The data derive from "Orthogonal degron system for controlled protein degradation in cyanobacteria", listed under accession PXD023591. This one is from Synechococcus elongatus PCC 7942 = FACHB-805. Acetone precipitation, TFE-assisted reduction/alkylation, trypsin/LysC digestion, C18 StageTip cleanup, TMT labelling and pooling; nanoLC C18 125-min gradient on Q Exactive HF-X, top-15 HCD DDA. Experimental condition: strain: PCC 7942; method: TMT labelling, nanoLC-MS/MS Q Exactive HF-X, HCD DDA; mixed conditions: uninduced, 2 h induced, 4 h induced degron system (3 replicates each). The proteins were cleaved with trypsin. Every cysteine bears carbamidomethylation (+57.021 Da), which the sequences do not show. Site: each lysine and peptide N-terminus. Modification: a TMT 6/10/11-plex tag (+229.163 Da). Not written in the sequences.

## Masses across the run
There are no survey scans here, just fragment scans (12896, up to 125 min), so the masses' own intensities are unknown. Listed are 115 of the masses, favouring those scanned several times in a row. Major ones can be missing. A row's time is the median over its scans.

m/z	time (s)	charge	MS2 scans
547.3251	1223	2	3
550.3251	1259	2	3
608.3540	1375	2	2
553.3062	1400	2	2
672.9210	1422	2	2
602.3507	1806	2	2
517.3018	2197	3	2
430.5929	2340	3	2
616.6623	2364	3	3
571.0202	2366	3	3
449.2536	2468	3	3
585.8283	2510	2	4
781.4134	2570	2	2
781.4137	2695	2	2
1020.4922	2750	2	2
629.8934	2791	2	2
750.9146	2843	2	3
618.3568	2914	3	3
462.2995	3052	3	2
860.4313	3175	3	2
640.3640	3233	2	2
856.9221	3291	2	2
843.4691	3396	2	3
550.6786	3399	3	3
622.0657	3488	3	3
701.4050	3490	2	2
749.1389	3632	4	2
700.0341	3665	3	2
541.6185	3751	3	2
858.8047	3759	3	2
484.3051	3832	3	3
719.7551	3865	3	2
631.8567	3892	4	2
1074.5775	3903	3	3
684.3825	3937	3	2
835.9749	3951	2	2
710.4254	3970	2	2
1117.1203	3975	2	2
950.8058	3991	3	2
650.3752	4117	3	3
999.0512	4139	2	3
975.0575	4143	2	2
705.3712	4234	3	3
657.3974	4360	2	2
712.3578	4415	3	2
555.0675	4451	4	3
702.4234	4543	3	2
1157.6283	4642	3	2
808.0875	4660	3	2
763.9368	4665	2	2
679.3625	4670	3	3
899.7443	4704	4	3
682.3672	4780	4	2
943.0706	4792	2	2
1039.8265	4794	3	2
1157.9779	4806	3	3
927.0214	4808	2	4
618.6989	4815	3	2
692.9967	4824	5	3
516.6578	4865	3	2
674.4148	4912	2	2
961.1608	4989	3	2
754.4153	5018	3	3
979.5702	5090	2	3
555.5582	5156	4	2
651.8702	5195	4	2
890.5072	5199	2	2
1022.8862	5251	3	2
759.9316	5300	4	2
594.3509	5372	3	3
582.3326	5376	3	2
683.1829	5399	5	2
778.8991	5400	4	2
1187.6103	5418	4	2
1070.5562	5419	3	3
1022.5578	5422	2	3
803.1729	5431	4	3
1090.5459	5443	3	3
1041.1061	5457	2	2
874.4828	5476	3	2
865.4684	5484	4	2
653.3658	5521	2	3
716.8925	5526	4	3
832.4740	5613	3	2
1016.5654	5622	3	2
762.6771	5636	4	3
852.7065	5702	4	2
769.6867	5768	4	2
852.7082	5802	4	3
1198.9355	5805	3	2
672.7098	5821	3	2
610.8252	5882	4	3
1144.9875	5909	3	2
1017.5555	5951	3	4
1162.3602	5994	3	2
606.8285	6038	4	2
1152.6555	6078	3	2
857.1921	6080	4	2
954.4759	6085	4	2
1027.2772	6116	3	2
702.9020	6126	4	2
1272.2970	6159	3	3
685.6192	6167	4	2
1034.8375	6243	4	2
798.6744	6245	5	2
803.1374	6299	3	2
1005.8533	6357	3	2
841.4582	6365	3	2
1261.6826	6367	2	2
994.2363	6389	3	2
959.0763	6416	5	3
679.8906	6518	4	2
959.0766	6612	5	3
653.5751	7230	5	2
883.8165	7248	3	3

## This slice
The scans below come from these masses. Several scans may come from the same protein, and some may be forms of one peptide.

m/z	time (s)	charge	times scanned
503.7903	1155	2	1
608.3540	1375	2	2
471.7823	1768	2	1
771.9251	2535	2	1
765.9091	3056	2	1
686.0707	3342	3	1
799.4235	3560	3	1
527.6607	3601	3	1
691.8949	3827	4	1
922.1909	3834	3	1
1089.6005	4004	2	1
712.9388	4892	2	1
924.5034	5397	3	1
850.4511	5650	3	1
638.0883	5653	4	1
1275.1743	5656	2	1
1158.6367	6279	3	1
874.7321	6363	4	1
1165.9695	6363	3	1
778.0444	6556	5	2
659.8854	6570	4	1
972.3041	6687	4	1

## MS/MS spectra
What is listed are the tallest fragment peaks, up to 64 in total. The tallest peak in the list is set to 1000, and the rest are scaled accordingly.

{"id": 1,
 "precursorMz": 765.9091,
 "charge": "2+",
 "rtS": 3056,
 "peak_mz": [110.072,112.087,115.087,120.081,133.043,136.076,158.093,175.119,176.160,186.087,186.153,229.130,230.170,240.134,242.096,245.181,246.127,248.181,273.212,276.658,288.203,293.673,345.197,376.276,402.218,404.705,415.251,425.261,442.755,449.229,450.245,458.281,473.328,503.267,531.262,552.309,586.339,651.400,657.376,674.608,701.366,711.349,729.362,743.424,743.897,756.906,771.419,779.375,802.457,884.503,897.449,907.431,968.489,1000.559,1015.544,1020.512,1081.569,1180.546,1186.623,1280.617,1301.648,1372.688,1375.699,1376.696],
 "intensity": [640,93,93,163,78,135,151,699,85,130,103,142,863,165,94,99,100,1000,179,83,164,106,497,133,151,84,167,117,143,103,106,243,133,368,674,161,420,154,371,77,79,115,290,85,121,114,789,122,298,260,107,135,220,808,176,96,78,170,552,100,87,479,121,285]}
Fragment assignments: intact tag at 230.170, y10 at 1000.559, y1 at 175.119, b3 at 531.262, y12 at 1186.623, b1 at 345.197, a3 at 503.267, y8 at 802.457, b5 at 729.362, b8 at 968.489, int PAA at 240.134, imm. F at 120.081, y1-NH3 at 158.093, b2 at 402.218, y2-NH3 at 229.130, b5-H2O at 711.349, prec-H2O++ at 756.906, b7 at 897.449, y4 at 450.245, imm. R-NH3 at 112.087, a5 at 701.366, b9 at 1081.569
Best hit: DGEPTPAAIGFAR
Estimated confidence: confident, 99%
Probably mixed in: DLQANLMVCLQCGHHLR, 3+, precursor 765.39. Ions: y2 at 288.203, y3 at 425.261, b2 at 458.281, b3 at 586.339, b4 at 657.376, b5 at 771.419, y6 at 779.375, b6 at 884.503, y7 at 907.431, b7 at 1015.544, y8 at 1020.512, y9 at 1180.546

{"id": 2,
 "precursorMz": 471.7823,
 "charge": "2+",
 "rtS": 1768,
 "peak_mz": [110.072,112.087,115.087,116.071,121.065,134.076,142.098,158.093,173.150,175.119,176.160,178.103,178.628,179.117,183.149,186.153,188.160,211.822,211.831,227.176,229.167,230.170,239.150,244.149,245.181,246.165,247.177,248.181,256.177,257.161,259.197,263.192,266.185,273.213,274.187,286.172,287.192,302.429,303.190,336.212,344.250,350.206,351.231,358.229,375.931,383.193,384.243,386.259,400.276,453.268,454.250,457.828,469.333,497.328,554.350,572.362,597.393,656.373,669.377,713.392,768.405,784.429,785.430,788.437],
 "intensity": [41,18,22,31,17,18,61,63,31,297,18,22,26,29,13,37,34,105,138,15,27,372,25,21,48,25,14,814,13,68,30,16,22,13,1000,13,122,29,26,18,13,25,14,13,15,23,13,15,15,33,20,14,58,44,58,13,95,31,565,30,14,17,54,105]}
Fragment assignments: y2 at 274.187, b5 at 669.377, intact tag at 230.170, y1 at 175.119, b1 at 287.192, y2-NH3 at 257.161, y1-NH3 at 158.093, a3 at 469.333, b4 at 554.350, b3 at 497.328, y6 at 656.373, a1 at 259.197, int PLGD at 383.193, imm. R-NH3 at 112.087, b2 at 384.243, y2-H2O at 256.177
Best hit: GPLGDVR
Estimated confidence: confident, 99%

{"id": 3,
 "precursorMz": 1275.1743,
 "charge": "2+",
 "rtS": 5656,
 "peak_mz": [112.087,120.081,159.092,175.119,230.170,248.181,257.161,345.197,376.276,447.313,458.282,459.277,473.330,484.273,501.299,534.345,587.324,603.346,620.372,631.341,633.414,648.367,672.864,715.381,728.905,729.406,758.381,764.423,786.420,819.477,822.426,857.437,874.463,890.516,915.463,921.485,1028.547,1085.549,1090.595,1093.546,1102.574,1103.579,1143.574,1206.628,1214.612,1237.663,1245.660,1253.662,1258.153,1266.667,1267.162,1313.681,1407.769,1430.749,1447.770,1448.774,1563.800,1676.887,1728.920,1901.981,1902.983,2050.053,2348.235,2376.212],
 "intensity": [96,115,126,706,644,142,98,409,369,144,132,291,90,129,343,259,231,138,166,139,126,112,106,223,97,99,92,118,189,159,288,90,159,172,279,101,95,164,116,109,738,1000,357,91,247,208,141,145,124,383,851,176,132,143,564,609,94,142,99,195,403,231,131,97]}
Fragment assignments: b7 isotope at 1103.579, prec-NH3++ isotope at 1267.162, b7 at 1102.574, y1 at 175.119, intact tag at 230.170, y12 isotope at 1448.774, y12 at 1447.770, b1 at 345.197, y16 isotope at 1902.983, prec-NH3++ at 1266.667, b2 at 501.299, y6 at 822.426, y12-H2O++ at 715.381, y16 at 1901.981, a3 at 620.372, b7-NH3 at 1085.549, b5 at 874.463, y12-NH3 at 1430.749, b3-NH3 at 631.341, b2-NH3 at 484.273, imm. W at 159.092, b11++ at 764.423, imm. F at 120.081, b3 at 648.367, y9 at 1093.546, b14++ at 921.485, b10++ isotope at 729.406, y2-NH3 at 257.161, b10++ at 728.905, imm. R-NH3 at 112.087, y10 at 1206.628, b5-NH3 at 857.437
Best hit: DRFPELDQLIAAENWTFVR
Estimated confidence: confident, 99%

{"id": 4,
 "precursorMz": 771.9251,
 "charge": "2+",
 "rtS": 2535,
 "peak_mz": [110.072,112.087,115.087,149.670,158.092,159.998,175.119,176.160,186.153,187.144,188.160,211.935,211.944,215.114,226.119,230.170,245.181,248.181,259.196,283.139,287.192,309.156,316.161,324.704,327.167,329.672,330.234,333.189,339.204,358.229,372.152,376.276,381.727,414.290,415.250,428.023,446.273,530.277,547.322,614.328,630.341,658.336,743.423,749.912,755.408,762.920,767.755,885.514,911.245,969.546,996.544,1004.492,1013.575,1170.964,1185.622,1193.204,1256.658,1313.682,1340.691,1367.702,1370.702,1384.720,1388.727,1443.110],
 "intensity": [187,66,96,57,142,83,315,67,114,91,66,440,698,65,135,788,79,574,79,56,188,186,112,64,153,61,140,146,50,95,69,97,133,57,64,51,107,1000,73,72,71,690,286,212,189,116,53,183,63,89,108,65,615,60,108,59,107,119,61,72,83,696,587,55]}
Fragment assignments: b4 at 530.277, intact tag at 230.170, b5 at 658.336, y9 at 1013.575, y1 at 175.119, y7-NH3 at 755.408, b1 at 287.192, int PQT-H2O at 309.156, y8 at 885.514, int PQT at 327.167, y3 at 333.189, y1-NH3 at 158.092, a2 at 330.234, prec-H2O++ at 762.920, y3-NH3 at 316.161, y11 at 1185.622, y4 at 446.273, y12 at 1256.658, b2 at 358.229, a1 at 259.196, y5 at 547.322, a5 at 630.341, int AGDQ at 372.152, imm. R-NH3 at 112.087, y2-NH3 at 215.114, b3 at 415.250, int QLP at 339.204
Best hit: GAGDQLPQTLTGR
Estimated confidence: confident, 99%

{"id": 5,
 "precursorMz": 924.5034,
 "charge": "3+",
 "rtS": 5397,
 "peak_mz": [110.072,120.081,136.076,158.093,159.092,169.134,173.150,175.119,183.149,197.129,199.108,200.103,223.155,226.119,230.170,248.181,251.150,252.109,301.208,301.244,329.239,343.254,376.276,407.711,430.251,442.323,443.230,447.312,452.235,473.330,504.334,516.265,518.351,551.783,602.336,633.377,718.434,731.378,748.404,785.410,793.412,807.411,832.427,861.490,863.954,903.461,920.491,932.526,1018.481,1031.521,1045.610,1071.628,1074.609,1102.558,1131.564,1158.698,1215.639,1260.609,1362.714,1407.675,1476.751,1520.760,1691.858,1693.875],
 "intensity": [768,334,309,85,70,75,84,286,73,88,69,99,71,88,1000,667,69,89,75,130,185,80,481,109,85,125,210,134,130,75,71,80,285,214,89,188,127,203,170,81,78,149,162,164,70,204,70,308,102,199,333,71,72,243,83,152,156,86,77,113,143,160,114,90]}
Fragment assignments: intact tag at 230.170, imm. H at 110.072, y1 at 376.276, imm. F at 120.081, y8 at 1045.610, y7 at 932.526, y3 at 518.351, b9 at 1102.558, b7 at 903.461, b5 at 731.378, b8 at 1031.521, y4 at 633.377, y5 at 748.404, y6 at 861.490, b6 at 832.427, b10 at 1215.639, y9 at 1158.698, b13++ at 807.411, b12 at 1476.751, y2 at 447.312, int AQ at 200.103, int NH at 252.109, b4 at 602.336, b2 at 430.251, b11 at 1362.714, b1 at 301.208, int HL-CO at 223.155, b14++ at 863.954, b15++ at 920.491, int HL at 251.150
Best hit: AETAETAQALFNHLIALDDAAK
Estimated confidence: confident, 99%

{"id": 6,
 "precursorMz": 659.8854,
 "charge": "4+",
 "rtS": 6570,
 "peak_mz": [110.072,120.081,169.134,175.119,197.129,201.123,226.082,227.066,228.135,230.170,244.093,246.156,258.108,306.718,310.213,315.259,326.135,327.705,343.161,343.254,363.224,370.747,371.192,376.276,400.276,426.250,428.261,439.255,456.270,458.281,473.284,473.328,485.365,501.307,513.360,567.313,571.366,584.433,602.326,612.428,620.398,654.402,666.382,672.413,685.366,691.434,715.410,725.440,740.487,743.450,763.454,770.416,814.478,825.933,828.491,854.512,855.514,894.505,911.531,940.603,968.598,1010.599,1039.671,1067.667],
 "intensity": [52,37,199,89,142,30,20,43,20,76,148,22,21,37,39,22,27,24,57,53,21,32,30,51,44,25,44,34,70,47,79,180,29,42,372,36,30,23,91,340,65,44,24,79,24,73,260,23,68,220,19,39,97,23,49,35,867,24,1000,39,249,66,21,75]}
Fragment assignments: b5 at 743.450, y2 at 473.328, b4 at 672.413, intact tag at 230.170, y4 at 691.434, y3 at 620.398, b1 at 343.254, imm. H at 110.072, y1 at 376.276, y5 at 828.491, b2 at 458.281, b4-H2O at 654.402, y12++ at 770.416, imm. F at 120.081, b3 at 571.366, y10++ at 685.366, y13-NH3++ at 825.933, b5-H2O at 725.440, a1 at 315.259
Best hit: LDLTALIQGIAADFHHAFPK
Estimated confidence: probable, 90%
Probably mixed in: IGLVQDLVPVLEQVAR, 3+, precursor 660.07. Ions: y1 at 175.119, y2 at 246.156, b2 at 400.276, y4 at 473.284, b3 at 513.360, y5 at 602.326, b4 at 612.428, y6 at 715.410, b5 at 740.487, y7 at 814.478, b6 at 855.514, y8 at 911.531, b7 at 968.598, y9 at 1010.599, b8 at 1067.667

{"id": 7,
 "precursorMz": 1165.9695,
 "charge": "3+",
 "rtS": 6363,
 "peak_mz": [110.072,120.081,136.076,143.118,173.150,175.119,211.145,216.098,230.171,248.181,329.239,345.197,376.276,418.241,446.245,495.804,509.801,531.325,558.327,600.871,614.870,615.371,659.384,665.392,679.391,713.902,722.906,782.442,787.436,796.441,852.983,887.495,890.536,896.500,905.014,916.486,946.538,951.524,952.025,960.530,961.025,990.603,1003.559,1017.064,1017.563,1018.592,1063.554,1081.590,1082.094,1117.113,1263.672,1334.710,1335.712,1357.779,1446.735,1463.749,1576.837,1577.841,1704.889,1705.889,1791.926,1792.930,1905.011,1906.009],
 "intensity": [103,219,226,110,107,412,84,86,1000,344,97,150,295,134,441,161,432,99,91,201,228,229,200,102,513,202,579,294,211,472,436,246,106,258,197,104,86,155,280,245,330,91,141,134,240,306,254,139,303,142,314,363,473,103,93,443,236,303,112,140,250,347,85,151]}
Fragment assignments: intact tag at 230.171, b9++ at 722.906, b8++ at 679.391, y12 isotope at 1335.712, b10++ at 796.441, y13 at 1463.749, b2 at 446.245, b11++ at 852.983, b5++ at 509.801, y1 at 175.119, y12 at 1334.710, y16 isotope at 1792.930, b13++ isotope at 961.025, y11 at 1263.672, b5 at 1018.592, b15++ isotope at 1082.094, y14 isotope at 1577.841, b13-H2O++ isotope at 952.025, b12++ at 896.500, y9 at 1063.554, y16 at 1791.926, b12-H2O++ at 887.495, b13++ at 960.530, b14++ isotope at 1017.563, y14 at 1576.837, b7++ isotope at 615.371, b7++ at 614.870, imm. F at 120.081, b10-H2O++ at 787.436, b9-H2O++ at 713.902, y6 at 659.384, b13-H2O++ at 951.524, y17 isotope at 1906.009, b16++ at 1117.113, y15 isotope at 1705.889, b15++ at 1081.590, y4 at 418.241, b14++ at 1017.064, y15 at 1704.889, b4 at 890.536, y8 at 916.486, b8 at 1357.779, y5 at 531.325, y13-NH3 at 1446.735, b6++ at 558.327, a5 at 990.603, int SQ at 216.098, y17 at 1905.011, int PL at 211.145
Best hit: TDSKQPLESFLSQLEAVTFQEQLGSVR
Estimated confidence: confident, 99%

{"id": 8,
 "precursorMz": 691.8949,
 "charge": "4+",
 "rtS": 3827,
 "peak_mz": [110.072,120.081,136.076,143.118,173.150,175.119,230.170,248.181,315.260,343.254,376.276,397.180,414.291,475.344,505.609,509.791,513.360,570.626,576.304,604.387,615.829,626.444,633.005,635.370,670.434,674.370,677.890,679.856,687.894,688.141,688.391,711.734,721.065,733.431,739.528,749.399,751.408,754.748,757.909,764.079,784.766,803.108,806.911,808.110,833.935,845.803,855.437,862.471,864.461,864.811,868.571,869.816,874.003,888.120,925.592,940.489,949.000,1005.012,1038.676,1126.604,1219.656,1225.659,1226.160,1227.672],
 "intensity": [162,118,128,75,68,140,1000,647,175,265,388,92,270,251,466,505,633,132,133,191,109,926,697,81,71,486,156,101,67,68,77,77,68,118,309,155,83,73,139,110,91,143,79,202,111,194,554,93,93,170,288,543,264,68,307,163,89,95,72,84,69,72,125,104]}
Fragment assignments: intact tag at 230.170, b4 at 626.444, y14+++ at 633.005, b3 at 513.360, y12-NH3++ at 855.437, y6++ at 509.791, y10+++ at 505.609, y1 at 376.276, b5 at 739.528, b7 at 925.592, b6 at 868.571, b2 at 414.291, b1 at 343.254, b14++ at 874.003, y2 at 475.344, y19+++ at 808.110, y3 at 604.387, a1 at 315.260, y14-NH3++ at 940.489, y10-NH3++ at 749.399, y10++ at 757.909, y12+++ at 576.304, y4 at 733.431, b18+++ at 764.079, y8++ at 615.829, y9++ at 679.856, y15-NH3++ at 1005.012, y5 at 862.471, y14++ at 949.000, y17++ at 1126.604, y17+++ at 751.408, y11-NH3++ at 806.911, b8 at 1038.676, b17+++ at 721.065
Best hit: LAVLIEGLPDRQPDREEEVK
Estimated confidence: confident, 99%

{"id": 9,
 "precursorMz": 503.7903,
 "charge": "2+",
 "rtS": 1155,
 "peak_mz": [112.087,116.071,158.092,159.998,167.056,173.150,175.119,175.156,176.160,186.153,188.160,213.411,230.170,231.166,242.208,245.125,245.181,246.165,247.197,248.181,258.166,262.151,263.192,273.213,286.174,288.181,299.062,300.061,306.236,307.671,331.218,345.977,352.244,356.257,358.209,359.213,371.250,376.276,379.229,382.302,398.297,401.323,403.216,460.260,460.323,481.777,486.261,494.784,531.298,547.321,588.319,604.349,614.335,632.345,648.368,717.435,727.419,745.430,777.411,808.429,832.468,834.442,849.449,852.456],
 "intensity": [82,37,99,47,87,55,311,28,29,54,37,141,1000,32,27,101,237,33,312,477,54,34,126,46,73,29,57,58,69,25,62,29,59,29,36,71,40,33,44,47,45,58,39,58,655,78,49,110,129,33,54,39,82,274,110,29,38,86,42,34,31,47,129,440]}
Fragment assignments: intact tag at 230.170, y1 at 175.119, b4 at 632.345, b3 at 531.298, y6 at 648.368, prec-H2O++ at 494.784, y2-NH3 at 245.125, y1-NH3 at 158.092, b5 at 745.430, b4-H2O at 614.335, imm. R-NH3 at 112.087, int ATL at 286.174, b1 at 359.213, a1 at 331.218, b2 at 460.260, a4 at 604.349, b5-H2O at 727.419, y3-NH3 at 358.209, y2 at 262.151, y5 at 547.321, b6 at 832.468, a5 at 717.435
Best hit: ETATLSR
Estimated confidence: confident, 99%

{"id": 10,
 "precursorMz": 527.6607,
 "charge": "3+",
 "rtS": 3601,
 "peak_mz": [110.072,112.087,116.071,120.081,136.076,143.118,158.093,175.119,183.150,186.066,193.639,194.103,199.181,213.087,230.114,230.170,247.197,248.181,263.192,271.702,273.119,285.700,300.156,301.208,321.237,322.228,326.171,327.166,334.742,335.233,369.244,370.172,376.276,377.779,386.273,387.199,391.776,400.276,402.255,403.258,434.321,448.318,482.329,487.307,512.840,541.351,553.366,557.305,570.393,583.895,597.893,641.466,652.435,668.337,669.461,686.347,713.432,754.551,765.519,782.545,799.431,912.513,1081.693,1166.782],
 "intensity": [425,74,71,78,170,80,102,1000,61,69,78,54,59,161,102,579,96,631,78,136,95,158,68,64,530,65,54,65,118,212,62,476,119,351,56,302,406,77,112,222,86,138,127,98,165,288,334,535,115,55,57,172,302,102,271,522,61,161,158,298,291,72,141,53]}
Fragment assignments: y1 at 175.119, intact tag at 230.170, y5 at 557.305, y6 at 686.347, y3-NH3 at 370.172, b5++ at 391.776, b3-NH3 at 553.366, y3 at 387.199, b4-NH3 at 652.435, b5 at 782.545, y7 at 799.431, b8++ at 541.351, b4 at 669.461, b4++ at 335.233, a4 at 641.466, b7++ at 512.840, int PD at 213.087, a5 at 754.551, b3++ at 285.700, b5-NH3 at 765.519, b8 at 1081.693, b6++ at 448.318, b2-NH3 at 482.329, b3 at 570.393, y6-H2O at 668.337, y1-NH3 at 158.093, y2-NH3 at 273.119, b1++ at 193.639, imm. R-NH3 at 112.087, y8 at 912.513, int IEG at 300.156, b9++ at 597.893, b1 at 386.273, y3++ at 194.103, int LPD at 326.171
Best hit: RLAVLIEGLPDR
Estimated confidence: confident, 99%

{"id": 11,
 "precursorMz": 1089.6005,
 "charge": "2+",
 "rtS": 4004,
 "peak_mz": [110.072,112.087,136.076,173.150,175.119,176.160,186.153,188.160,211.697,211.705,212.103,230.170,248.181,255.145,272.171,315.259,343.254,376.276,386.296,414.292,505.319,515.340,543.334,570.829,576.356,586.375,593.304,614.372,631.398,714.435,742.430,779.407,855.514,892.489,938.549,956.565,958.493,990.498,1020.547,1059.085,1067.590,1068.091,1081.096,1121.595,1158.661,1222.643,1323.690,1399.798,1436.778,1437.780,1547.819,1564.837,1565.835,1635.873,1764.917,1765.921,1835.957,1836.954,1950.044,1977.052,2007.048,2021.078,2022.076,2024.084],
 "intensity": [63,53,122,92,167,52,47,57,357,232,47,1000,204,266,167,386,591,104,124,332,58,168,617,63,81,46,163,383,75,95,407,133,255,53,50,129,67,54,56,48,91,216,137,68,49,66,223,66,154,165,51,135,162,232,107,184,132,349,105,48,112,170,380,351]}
Fragment assignments: intact tag at 230.170, b3 at 543.334, b1 at 343.254, b5 at 742.430, a1 at 315.259, b4 at 614.372, b2 at 414.292, y2-NH3 at 255.145, b6 at 855.514, y15 at 1635.873, y12 at 1323.690, y16 isotope at 1765.921, a3 at 515.340, y2 at 272.171, y1 at 175.119, y13 isotope at 1437.780, y5 at 593.304, y14 isotope at 1565.835, y13 at 1436.778, prec-NH3++ at 1081.096, y14 at 1564.837, y7 at 779.407, y17 at 1835.957, b7 at 956.565, a2 at 386.296, imm. Y at 136.076, y16 at 1764.917, a5 at 714.435, y10 at 1121.595, y11 at 1222.643, b11 at 1399.798, y9 at 1020.547, imm. R-NH3 at 112.087, y8 at 892.489, y14-NH3 at 1547.819, b7-H2O at 938.549, b9 at 1158.661, a4 at 586.375
Best hit: LAEAQLTTTQISVYGTPR
Estimated confidence: confident, 99%

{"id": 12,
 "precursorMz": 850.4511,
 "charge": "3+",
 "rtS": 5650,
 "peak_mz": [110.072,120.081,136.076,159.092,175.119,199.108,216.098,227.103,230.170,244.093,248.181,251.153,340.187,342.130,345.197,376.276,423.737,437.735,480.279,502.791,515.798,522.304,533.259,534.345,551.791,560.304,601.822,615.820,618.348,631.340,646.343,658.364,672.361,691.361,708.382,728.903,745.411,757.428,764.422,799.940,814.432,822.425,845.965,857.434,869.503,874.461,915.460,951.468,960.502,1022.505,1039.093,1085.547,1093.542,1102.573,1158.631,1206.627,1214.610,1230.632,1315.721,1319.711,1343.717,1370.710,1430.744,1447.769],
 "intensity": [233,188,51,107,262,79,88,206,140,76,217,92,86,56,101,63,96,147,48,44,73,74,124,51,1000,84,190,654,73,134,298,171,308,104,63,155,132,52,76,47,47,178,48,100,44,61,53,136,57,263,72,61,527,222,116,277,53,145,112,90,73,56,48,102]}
The same neutral mass as scan 3, at another charge and at about the same time. The peaks in common include that scan's b7, b10++, b11++, y1, y6, y9, y10 and y12.
Fragment assignments: b7++ at 551.791, b8++ at 615.820, y9 at 1093.542, b9++ at 672.361, y10 at 1206.627, y8 at 1022.505, y1 at 175.119, b7 at 1102.573, int PE at 227.103, imm. F at 120.081, y6 at 822.425, b10++ at 728.903, b5++ at 437.735, b8 at 1230.632, intact tag at 230.170, y7 at 951.468, b3-NH3 at 631.340, a9 at 1315.721, imm. W at 159.092, y5-NH3 at 691.361, y12 at 1447.769, b1 at 345.197, b5-NH3 at 857.434, b2++ at 251.153, y11 at 1319.711, int DQ-CO at 216.098, int PEL at 340.187, int PE-CO at 199.108, b11++ at 764.422, int DQ at 244.093, y4 at 522.304, b9 at 1343.717, y5 at 708.382, b7-NH3 at 1085.547, b5 at 874.461, y12-NH3 at 1430.744, b12++ at 799.940
Best hit: DRFPELDQLIAAENWTFVR
Estimated confidence: confident, 99%

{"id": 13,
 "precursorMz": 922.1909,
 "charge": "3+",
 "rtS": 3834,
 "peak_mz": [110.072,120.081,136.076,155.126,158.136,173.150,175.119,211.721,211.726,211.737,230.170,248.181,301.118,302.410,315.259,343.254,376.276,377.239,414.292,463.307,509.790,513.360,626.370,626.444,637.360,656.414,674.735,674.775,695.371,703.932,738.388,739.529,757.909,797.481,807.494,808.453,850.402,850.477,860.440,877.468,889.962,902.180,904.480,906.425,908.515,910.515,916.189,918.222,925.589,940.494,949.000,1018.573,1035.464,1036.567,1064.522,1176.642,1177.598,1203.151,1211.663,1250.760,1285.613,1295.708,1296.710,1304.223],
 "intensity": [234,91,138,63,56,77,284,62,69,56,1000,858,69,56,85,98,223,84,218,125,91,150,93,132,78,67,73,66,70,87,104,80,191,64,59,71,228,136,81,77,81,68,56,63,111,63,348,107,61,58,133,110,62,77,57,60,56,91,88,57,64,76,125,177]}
The same neutral mass as scan 8, in a different charge state and at about the same time. Recurring here: that scan's b3, b4, b5, b7, y1, y6++, y10++ and y14++.
Fragment assignments: intact tag at 230.170, prec-H2O+++ at 916.189, y1 at 376.276, b2 at 414.292, y10++ at 757.909, b3 at 513.360, y14++ at 949.000, b4 at 626.444, y6 at 1018.573, b1 at 343.254, y19-NH3++ at 1203.151, y6++ at 509.790, y19++ at 1211.663, b11++ at 703.932, a1 at 315.259, b5 at 739.529, b7 at 925.589, y14-NH3++ at 940.494, b10 at 1250.760
Best hit: LAVLIEGLPDRQPDREEEVK
Estimated confidence: confident, 99%

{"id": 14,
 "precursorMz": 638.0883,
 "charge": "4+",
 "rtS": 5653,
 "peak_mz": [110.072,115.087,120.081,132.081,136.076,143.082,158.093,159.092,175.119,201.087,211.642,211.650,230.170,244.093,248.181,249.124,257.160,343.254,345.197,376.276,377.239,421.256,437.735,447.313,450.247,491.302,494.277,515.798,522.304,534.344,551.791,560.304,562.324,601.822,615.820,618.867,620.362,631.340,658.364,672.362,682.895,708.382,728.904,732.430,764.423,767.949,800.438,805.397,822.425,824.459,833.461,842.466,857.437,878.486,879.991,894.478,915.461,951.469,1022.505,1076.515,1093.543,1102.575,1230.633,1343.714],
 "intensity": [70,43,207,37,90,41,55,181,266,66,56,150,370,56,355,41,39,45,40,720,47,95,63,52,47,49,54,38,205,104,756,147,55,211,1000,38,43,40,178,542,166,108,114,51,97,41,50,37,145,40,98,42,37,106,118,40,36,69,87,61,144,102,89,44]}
Same neutral mass as scan 12, in a different charge state and at about the same time. The peaks in common include scan 12's b11++, y1, y4, y5, y6, y7, y8 and y9.
Fragment assignments: b8++ at 615.820, b7++ at 551.791, b9++ at 672.362, intact tag at 230.170, y1 at 175.119, imm. F at 120.081, y4 at 522.304, imm. W at 159.092, y6 at 822.425, y9 at 1093.543, b10++ at 728.904, y5 at 708.382, b7 at 1102.575, b11++ at 764.423, y3 at 421.256, b8 at 1230.633, y8 at 1022.505, y7 at 951.469, int AE at 201.087, b5++ at 437.735, y9-NH3 at 1076.515, int DQ at 244.093, y1-NH3 at 158.093, b6++ at 494.277, b9 at 1343.714, int AA-CO at 115.087, int TF at 249.124, int AA at 143.082, b1 at 345.197, b3-NH3 at 631.340, y2-NH3 at 257.160, b5-NH3 at 857.437, y6-NH3 at 805.397
Best hit: DRFPELDQLIAAENWTFVR
Estimated confidence: confident, 99%

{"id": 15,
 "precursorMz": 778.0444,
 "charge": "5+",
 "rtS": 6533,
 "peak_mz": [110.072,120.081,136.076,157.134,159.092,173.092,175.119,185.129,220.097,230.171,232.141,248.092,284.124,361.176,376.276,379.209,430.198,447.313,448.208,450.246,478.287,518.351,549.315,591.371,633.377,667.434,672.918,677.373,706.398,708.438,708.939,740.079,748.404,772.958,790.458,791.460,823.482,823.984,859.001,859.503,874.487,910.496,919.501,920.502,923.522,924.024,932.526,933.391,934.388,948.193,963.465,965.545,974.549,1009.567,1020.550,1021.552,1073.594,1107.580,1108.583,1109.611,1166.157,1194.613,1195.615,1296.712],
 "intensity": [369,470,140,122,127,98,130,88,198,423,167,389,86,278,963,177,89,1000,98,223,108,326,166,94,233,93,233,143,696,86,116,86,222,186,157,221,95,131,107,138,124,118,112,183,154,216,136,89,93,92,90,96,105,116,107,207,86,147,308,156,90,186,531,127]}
Compared with scan 5, the neutral mass is about 1114.70 Da heavier. Shared peaks include that scan's y1, y2, y3, y4, y5 and y7.
Fragment assignments: y2 at 447.313, y1 at 376.276, b4 at 706.398, imm. F at 120.081, intact tag at 230.171, imm. H at 110.072, y3 at 518.351, y4 at 633.377, b8++ at 672.918, y5 at 748.404, b13++ isotope at 924.024, b10++ at 772.958, b13++ at 923.522, b12++ isotope at 859.503, y7 at 932.526, b11++ isotope at 823.984, b6 at 874.487, int AL-CO at 157.134, b9++ isotope at 708.939, b15++ at 1009.567, b2 at 478.287, b12++ at 859.001, int TA at 173.092, b11++ at 823.482, b3 at 591.371, int AL at 185.129, b9++ at 708.438, b16++ at 1073.594, int DPA at 284.124
Best hit: TFLDPALKAETAETAQALFNHLIALDDAAK
Estimated confidence: probable, 90%

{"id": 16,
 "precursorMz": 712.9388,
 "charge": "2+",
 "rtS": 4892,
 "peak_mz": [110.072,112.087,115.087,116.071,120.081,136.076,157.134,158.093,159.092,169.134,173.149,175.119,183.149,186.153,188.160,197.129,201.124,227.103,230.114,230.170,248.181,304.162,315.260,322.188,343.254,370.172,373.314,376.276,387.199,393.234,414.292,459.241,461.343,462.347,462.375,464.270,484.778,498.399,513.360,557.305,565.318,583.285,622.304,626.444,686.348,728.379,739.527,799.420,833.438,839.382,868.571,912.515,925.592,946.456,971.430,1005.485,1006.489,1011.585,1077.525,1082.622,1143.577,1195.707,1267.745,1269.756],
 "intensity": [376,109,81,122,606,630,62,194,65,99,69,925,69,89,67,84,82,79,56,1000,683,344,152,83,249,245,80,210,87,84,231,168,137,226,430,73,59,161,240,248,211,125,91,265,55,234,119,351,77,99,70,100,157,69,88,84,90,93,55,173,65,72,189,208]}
Compared with scan 10, this peptide measures about 156.10 Da lighter. Recurring here: that scan's y1, y3, y5, y6 and y8. Moved by the same mass: scan 10's b3 to 414.292 (b2 here), b4 to 513.360 (b3 here), b5 to 626.444 (b4 here), b8 to 925.592 (b7 here).
Fragment assignments: intact tag at 230.170, y1 at 175.119, b4 at 626.444, b1 at 343.254, y5 at 557.305, y3-NH3 at 370.172, b3 at 513.360, b2 at 414.292, y1-NH3 at 158.093, y10 at 1082.622, b7 at 925.592, a1 at 315.260, b5 at 739.527, imm. R-NH3 at 112.087, y8 at 912.515, y9 at 1011.585, y3 at 387.199, b6 at 868.571, y6 at 686.348
Best hit: LAVLIEGLPDR
Estimated confidence: confident, 99%

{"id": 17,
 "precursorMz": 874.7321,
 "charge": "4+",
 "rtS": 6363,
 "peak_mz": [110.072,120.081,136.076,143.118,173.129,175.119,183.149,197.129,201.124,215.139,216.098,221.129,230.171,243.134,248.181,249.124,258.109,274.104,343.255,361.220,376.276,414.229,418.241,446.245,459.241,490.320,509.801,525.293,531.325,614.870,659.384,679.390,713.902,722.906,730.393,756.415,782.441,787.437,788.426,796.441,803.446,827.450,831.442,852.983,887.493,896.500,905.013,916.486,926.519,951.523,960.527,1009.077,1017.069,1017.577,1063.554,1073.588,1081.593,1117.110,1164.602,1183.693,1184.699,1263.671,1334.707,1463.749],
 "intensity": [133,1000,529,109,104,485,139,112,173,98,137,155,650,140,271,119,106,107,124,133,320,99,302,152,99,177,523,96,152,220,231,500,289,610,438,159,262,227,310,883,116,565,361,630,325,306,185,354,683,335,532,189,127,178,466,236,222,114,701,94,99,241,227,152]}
The same neutral mass as scan 7, at another charge and at about the same time. The peaks in common include scan 7's y4, y5, y6, y8, y9, y11, y12 and y13.
Fragment assignments: imm. F at 120.081, b10++ at 796.441, y10 at 1164.602, intact tag at 230.171, b11++ at 852.983, b9++ at 722.906, b13++ at 960.527, b5++ at 509.801, b8++ at 679.390, y1 at 175.119, y9 at 1063.554, y8 at 916.486, b13-H2O++ at 951.523, b12-H2O++ at 887.493, y7 at 788.426, b12++ at 896.500, y4 at 418.241, b9-H2O++ at 713.902, y11 at 1263.671, y6 at 659.384, y12 at 1334.707, b10-H2O++ at 787.437, b15++ at 1081.593, b7++ at 614.870, b14++ isotope at 1017.577, int LS at 201.124, int TF-CO at 221.129, y13 at 1463.749, y5 at 531.325, b2 at 446.245, int LE at 243.134, int SQ at 216.098, y3 at 361.220, b14++ at 1017.069, int TF at 249.124, b16++ at 1117.110, int QE at 258.109, int LS-CO at 173.129, int LE-CO at 215.139
Best hit: TDSKQPLESFLSQLEAVTFQEQLGSVR
Estimated confidence: probable, 90%

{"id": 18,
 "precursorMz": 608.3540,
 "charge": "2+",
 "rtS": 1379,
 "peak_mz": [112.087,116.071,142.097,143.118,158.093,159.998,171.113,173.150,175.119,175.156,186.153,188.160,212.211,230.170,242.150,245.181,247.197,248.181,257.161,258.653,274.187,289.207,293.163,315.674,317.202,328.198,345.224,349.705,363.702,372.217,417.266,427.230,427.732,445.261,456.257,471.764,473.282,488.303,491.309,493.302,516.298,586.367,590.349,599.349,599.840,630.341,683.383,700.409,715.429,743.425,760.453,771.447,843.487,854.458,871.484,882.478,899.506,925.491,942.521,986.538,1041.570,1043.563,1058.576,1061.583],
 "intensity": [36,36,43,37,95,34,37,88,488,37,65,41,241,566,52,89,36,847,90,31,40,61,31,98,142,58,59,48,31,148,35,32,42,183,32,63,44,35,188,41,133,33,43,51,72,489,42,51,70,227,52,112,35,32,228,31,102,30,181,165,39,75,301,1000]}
Fragment assignments: intact tag at 230.170, b4 at 630.341, y1 at 175.119, b6 at 871.484, b5 at 743.425, b2 at 445.261, b7 at 942.521, b1 at 317.202, b3 at 516.298, y7 at 771.447, y8 at 899.506, y1-NH3 at 158.093, y2-NH3 at 257.161, prec-NH3++ at 599.840, a5 at 715.429, a1 at 289.207, y3 at 345.224, y3-NH3 at 328.198, int LQ at 242.150, prec-H2O++ at 599.349, y6 at 700.409, y4 at 473.282, y6-NH3 at 683.383, y2 at 274.187, int AV-CO at 143.118, int AV at 171.113, imm. R-NH3 at 112.087, a2 at 417.266, a6 at 843.487, a3 at 488.303, y5 at 586.367, int QANL at 427.230, b6-NH3 at 854.458, y4-NH3 at 456.257, y8-NH3 at 882.478, b7-NH3 at 925.491
Best hit: SQANLQAVR
Estimated confidence: confident, 99%

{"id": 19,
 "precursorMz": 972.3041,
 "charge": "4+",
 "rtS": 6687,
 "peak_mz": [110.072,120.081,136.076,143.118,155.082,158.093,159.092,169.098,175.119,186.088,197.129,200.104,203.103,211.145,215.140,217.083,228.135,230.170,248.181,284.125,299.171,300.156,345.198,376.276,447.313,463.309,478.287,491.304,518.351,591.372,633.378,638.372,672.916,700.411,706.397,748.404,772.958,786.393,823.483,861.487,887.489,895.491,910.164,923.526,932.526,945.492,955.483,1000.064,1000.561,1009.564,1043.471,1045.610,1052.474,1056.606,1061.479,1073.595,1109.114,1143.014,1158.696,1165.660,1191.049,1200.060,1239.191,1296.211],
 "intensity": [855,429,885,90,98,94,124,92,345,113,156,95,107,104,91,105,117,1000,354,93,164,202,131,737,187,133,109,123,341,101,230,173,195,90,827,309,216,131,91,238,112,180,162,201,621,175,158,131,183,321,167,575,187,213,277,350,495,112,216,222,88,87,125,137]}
The same neutral mass as scan 15, in a different charge state, but 3 min later. Recurring here: scan 15's b15++, b16++, y1, y2, y3, y4, y5 and y7.
Fragment assignments: intact tag at 230.170, imm. H at 110.072, b4 at 706.397, y1 at 376.276, y7 at 932.526, y8 at 1045.610, b17++ at 1109.114, imm. F at 120.081, b16++ at 1073.595, y3 at 518.351, b15++ at 1009.564, y5 at 748.404, y6 at 861.487, y4 at 633.378, b18++ at 1165.660, b10++ at 772.958, y9 at 1158.696, int ALD at 300.156, b13++ at 923.526, b8++ at 672.916, y2 at 447.313, b15-H2O++ at 1000.561, b21+++ at 910.164, b20++ at 1296.211, b19++ at 1239.191, b2 at 478.287, b3 at 591.372, int AQ at 200.104, int DPA at 284.125, int PA at 169.098, b11++ at 823.483
Best hit: TFLDPALKAETAETAQALFNHLIALDDAAK
Estimated confidence: probable, 90%

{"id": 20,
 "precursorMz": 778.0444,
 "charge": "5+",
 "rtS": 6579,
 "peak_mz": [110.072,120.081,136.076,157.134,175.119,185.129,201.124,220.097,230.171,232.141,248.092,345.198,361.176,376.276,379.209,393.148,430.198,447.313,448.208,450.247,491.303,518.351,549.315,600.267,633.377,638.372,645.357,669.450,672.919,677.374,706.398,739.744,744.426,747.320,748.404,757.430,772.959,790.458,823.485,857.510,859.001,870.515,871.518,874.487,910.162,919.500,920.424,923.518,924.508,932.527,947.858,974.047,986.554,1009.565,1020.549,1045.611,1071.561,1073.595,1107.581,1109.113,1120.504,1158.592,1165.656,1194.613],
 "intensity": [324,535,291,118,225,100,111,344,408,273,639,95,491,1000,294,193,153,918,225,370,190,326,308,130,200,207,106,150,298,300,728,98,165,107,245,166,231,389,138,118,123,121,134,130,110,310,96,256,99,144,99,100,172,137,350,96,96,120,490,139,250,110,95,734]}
The same precursor as scan 15. Shared peaks include scan 15's b15++, b16++, y1, y2, y3, y4, y5 and y7.
Fragment assignments: y1 at 376.276, y2 at 447.313, b4 at 706.398, imm. F at 120.081, intact tag at 230.171, y3 at 518.351, imm. H at 110.072, b8++ at 672.919, b13++ at 923.518, y5 at 748.404, b10++ at 772.959, y4 at 633.377, y7 at 932.527, b17++ at 1109.113, b11++ at 823.485, b15++ at 1009.565, b6 at 874.487, b12++ at 859.001, b16++ at 1073.595, int AL-CO at 157.134, b21+++ at 910.162, int AL at 185.129, b14++ at 974.047, b22+++ at 947.858, y8 at 1045.611, b18++ at 1165.656
Best hit: TFLDPALKAETAETAQALFNHLIALDDAAK
Estimated confidence: probable, 90%

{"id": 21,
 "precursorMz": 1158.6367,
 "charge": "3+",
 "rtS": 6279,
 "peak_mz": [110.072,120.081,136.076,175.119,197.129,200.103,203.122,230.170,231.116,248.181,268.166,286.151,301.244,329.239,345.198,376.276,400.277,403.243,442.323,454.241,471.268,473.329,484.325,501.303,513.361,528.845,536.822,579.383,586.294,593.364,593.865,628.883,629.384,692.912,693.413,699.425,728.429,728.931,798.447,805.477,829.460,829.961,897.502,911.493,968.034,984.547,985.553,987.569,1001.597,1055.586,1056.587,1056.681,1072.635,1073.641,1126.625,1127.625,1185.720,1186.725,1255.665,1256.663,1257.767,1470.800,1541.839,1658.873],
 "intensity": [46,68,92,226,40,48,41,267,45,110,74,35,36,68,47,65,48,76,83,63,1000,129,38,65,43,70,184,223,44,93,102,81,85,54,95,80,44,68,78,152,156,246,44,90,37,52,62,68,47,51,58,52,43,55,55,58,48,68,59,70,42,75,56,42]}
Fragment assignments: y4 at 471.268, intact tag at 230.170, b14++ isotope at 829.961, y1 at 175.119, b3 at 579.383, b8++ at 536.822, b14++ at 829.460, b5 at 805.477, b9++ isotope at 593.865, b9++ at 593.364, imm. Y at 136.076, b10++ isotope at 629.384, b2 at 442.323, b10++ at 628.883, y7 at 798.447, b5++ at 403.243, int PVA at 268.166, y12 isotope at 1256.663, b1 at 329.239, b9 isotope at 1186.725, b12++ isotope at 728.931, b7++ at 501.303, y4-NH3 at 454.241, y9 isotope at 985.553, y12 at 1255.665, y11 isotope at 1127.625, y10 isotope at 1056.587, b28-H2O++ at 1541.839, b8 isotope at 1073.641, y11 at 1126.625, b11++ at 692.912, y9 at 984.547, y10 at 1055.586, int AQ at 200.103, b9 at 1185.720, b7 at 1001.597, imm. H at 110.072, y5 at 586.294, b12++ at 728.429, b8 at 1072.635, int PV at 197.129, a1 at 301.244, y2-NH3 at 286.151
Best hit: VLHPEPVAIAQASDYLATLEAASVLVDPAQR
Estimated confidence: confident, 99%

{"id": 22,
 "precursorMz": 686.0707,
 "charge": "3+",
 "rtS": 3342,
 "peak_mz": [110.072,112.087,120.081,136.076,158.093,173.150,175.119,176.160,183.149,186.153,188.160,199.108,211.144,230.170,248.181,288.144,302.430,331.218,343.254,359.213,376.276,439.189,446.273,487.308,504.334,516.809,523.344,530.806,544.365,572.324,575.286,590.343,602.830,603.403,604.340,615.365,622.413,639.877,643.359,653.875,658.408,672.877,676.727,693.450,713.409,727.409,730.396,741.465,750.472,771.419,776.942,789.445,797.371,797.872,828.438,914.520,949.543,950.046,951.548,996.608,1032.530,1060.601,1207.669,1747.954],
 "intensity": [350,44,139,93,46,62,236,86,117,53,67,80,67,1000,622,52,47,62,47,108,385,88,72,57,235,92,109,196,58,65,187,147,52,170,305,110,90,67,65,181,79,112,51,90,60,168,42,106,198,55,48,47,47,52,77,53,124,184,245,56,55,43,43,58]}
Fragment assignments: intact tag at 230.170, y1 at 376.276, b7++ at 604.340, y2 at 504.334, y4 at 750.472, b6++ at 530.806, b3 at 575.286, b8++ at 653.875, y3 at 603.403, b9++ at 727.409, imm. F at 120.081, b1 at 359.213, y9++ at 741.465, a1 at 331.218, y2-NH3 at 487.308, y6 at 996.608, b10++ at 776.942, b6 at 1060.601, b7 at 1207.669
Best hit: ETDKGAFVFVQK
Estimated confidence: confident, 99%

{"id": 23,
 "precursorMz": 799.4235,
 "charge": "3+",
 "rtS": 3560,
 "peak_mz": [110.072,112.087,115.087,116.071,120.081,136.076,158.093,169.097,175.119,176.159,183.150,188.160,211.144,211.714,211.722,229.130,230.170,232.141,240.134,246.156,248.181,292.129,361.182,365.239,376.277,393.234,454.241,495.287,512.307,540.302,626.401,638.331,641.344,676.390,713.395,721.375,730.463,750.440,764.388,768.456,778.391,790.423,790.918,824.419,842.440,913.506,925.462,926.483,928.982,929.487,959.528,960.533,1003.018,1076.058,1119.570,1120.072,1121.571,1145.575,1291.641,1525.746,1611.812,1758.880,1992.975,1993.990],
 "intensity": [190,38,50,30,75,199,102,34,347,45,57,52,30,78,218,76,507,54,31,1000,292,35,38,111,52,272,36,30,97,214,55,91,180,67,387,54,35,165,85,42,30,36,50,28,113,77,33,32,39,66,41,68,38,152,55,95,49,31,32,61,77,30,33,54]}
Fragment assignments: y2 at 246.156, intact tag at 230.170, y7 at 713.395, y1 at 175.119, b1 at 393.234, b2 at 540.302, imm. Y at 136.076, b4 at 750.440, b17++ at 1076.058, b12++ at 842.440, a1 at 365.239, y1-NH3 at 158.093, a2 at 512.307, b5 at 913.506, y2-NH3 at 229.130, imm. F at 120.081, y17++ isotope at 929.487, int PI-CO at 183.150, y17++ at 928.982, imm. R-NH3 at 112.087, y3 at 361.182, int YQ at 292.129, int PA at 169.097, b14++ at 926.483, int PAA at 240.134, int PI at 211.144
Best hit: YFPIYQATAQRDPAAIDAR
Estimated confidence: confident, 99%

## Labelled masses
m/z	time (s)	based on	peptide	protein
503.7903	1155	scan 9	ETATLSR	Photosystem II protein PsbQ (Q31ML1)
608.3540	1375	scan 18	SQANLQAVR	Photosystem II protein PsbQ (Q31ML1)
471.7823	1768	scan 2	GPLGDVR	Photosystem II protein PsbQ (Q31ML1)
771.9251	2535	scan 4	GAGDQLPQTLTGR	glyS
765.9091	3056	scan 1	DGEPTPAAIGFAR	glyS
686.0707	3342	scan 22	ETDKGAFVFVQK	glyS
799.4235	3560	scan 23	YFPIYQATAQRDPAAIDAR	glyS
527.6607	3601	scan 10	RLAVLIEGLPDR	glyS
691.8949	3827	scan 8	LAVLIEGLPDRQPDREEEVK	glyS
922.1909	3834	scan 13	LAVLIEGLPDRQPDREEEVK	glyS
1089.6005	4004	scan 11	LAEAQLTTTQISVYGTPR	glyS
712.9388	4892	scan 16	LAVLIEGLPDR	glyS
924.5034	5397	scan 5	AETAETAQALFNHLIALDDAAK	Photosystem II protein PsbQ (Q31ML1)
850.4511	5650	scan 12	DRFPELDQLIAAENWTFVR	Photosystem II protein PsbQ (Q31ML1)
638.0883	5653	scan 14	DRFPELDQLIAAENWTFVR	Photosystem II protein PsbQ (Q31ML1)
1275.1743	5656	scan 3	DRFPELDQLIAAENWTFVR	Photosystem II protein PsbQ (Q31ML1)
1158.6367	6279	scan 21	VLHPEPVAIAQASDYLATLEAASVLVDPAQR	glyS
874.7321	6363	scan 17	TDSKQPLESFLSQLEAVTFQEQLGSVR	glyS
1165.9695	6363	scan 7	TDSKQPLESFLSQLEAVTFQEQLGSVR	glyS
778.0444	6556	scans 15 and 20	TFLDPALKAETAETAQALFNHLIALDDAAK	Photosystem II protein PsbQ (Q31ML1)
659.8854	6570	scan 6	LDLTALIQGIAADFHHAFPK	glyS
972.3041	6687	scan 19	TFLDPALKAETAETAQALFNHLIALDDAAK	Photosystem II protein PsbQ (Q31ML1)

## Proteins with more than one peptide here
- Scans 1, 4, 6, 7, 8, 10, 11, 13, 16, 17, 21, 22 and 23: 11 peptides of Glycine--tRNA ligase beta subunit (glyS, Q31SB9). These scans cover residues 33-71, 81-93, 106-117, 192-222, 287-305, 347-373, 452-464 and 512-531 of its 728 residues.
- Scans 2, 3, 5, 9, 12, 14, 15, 18, 19 and 20: 6 peptides of Photosystem II protein PsbQ (Synpcc7942_1678, Q31ML1). These scans cover residues 76-103, 108-114 and 116-152 of its 180 residues.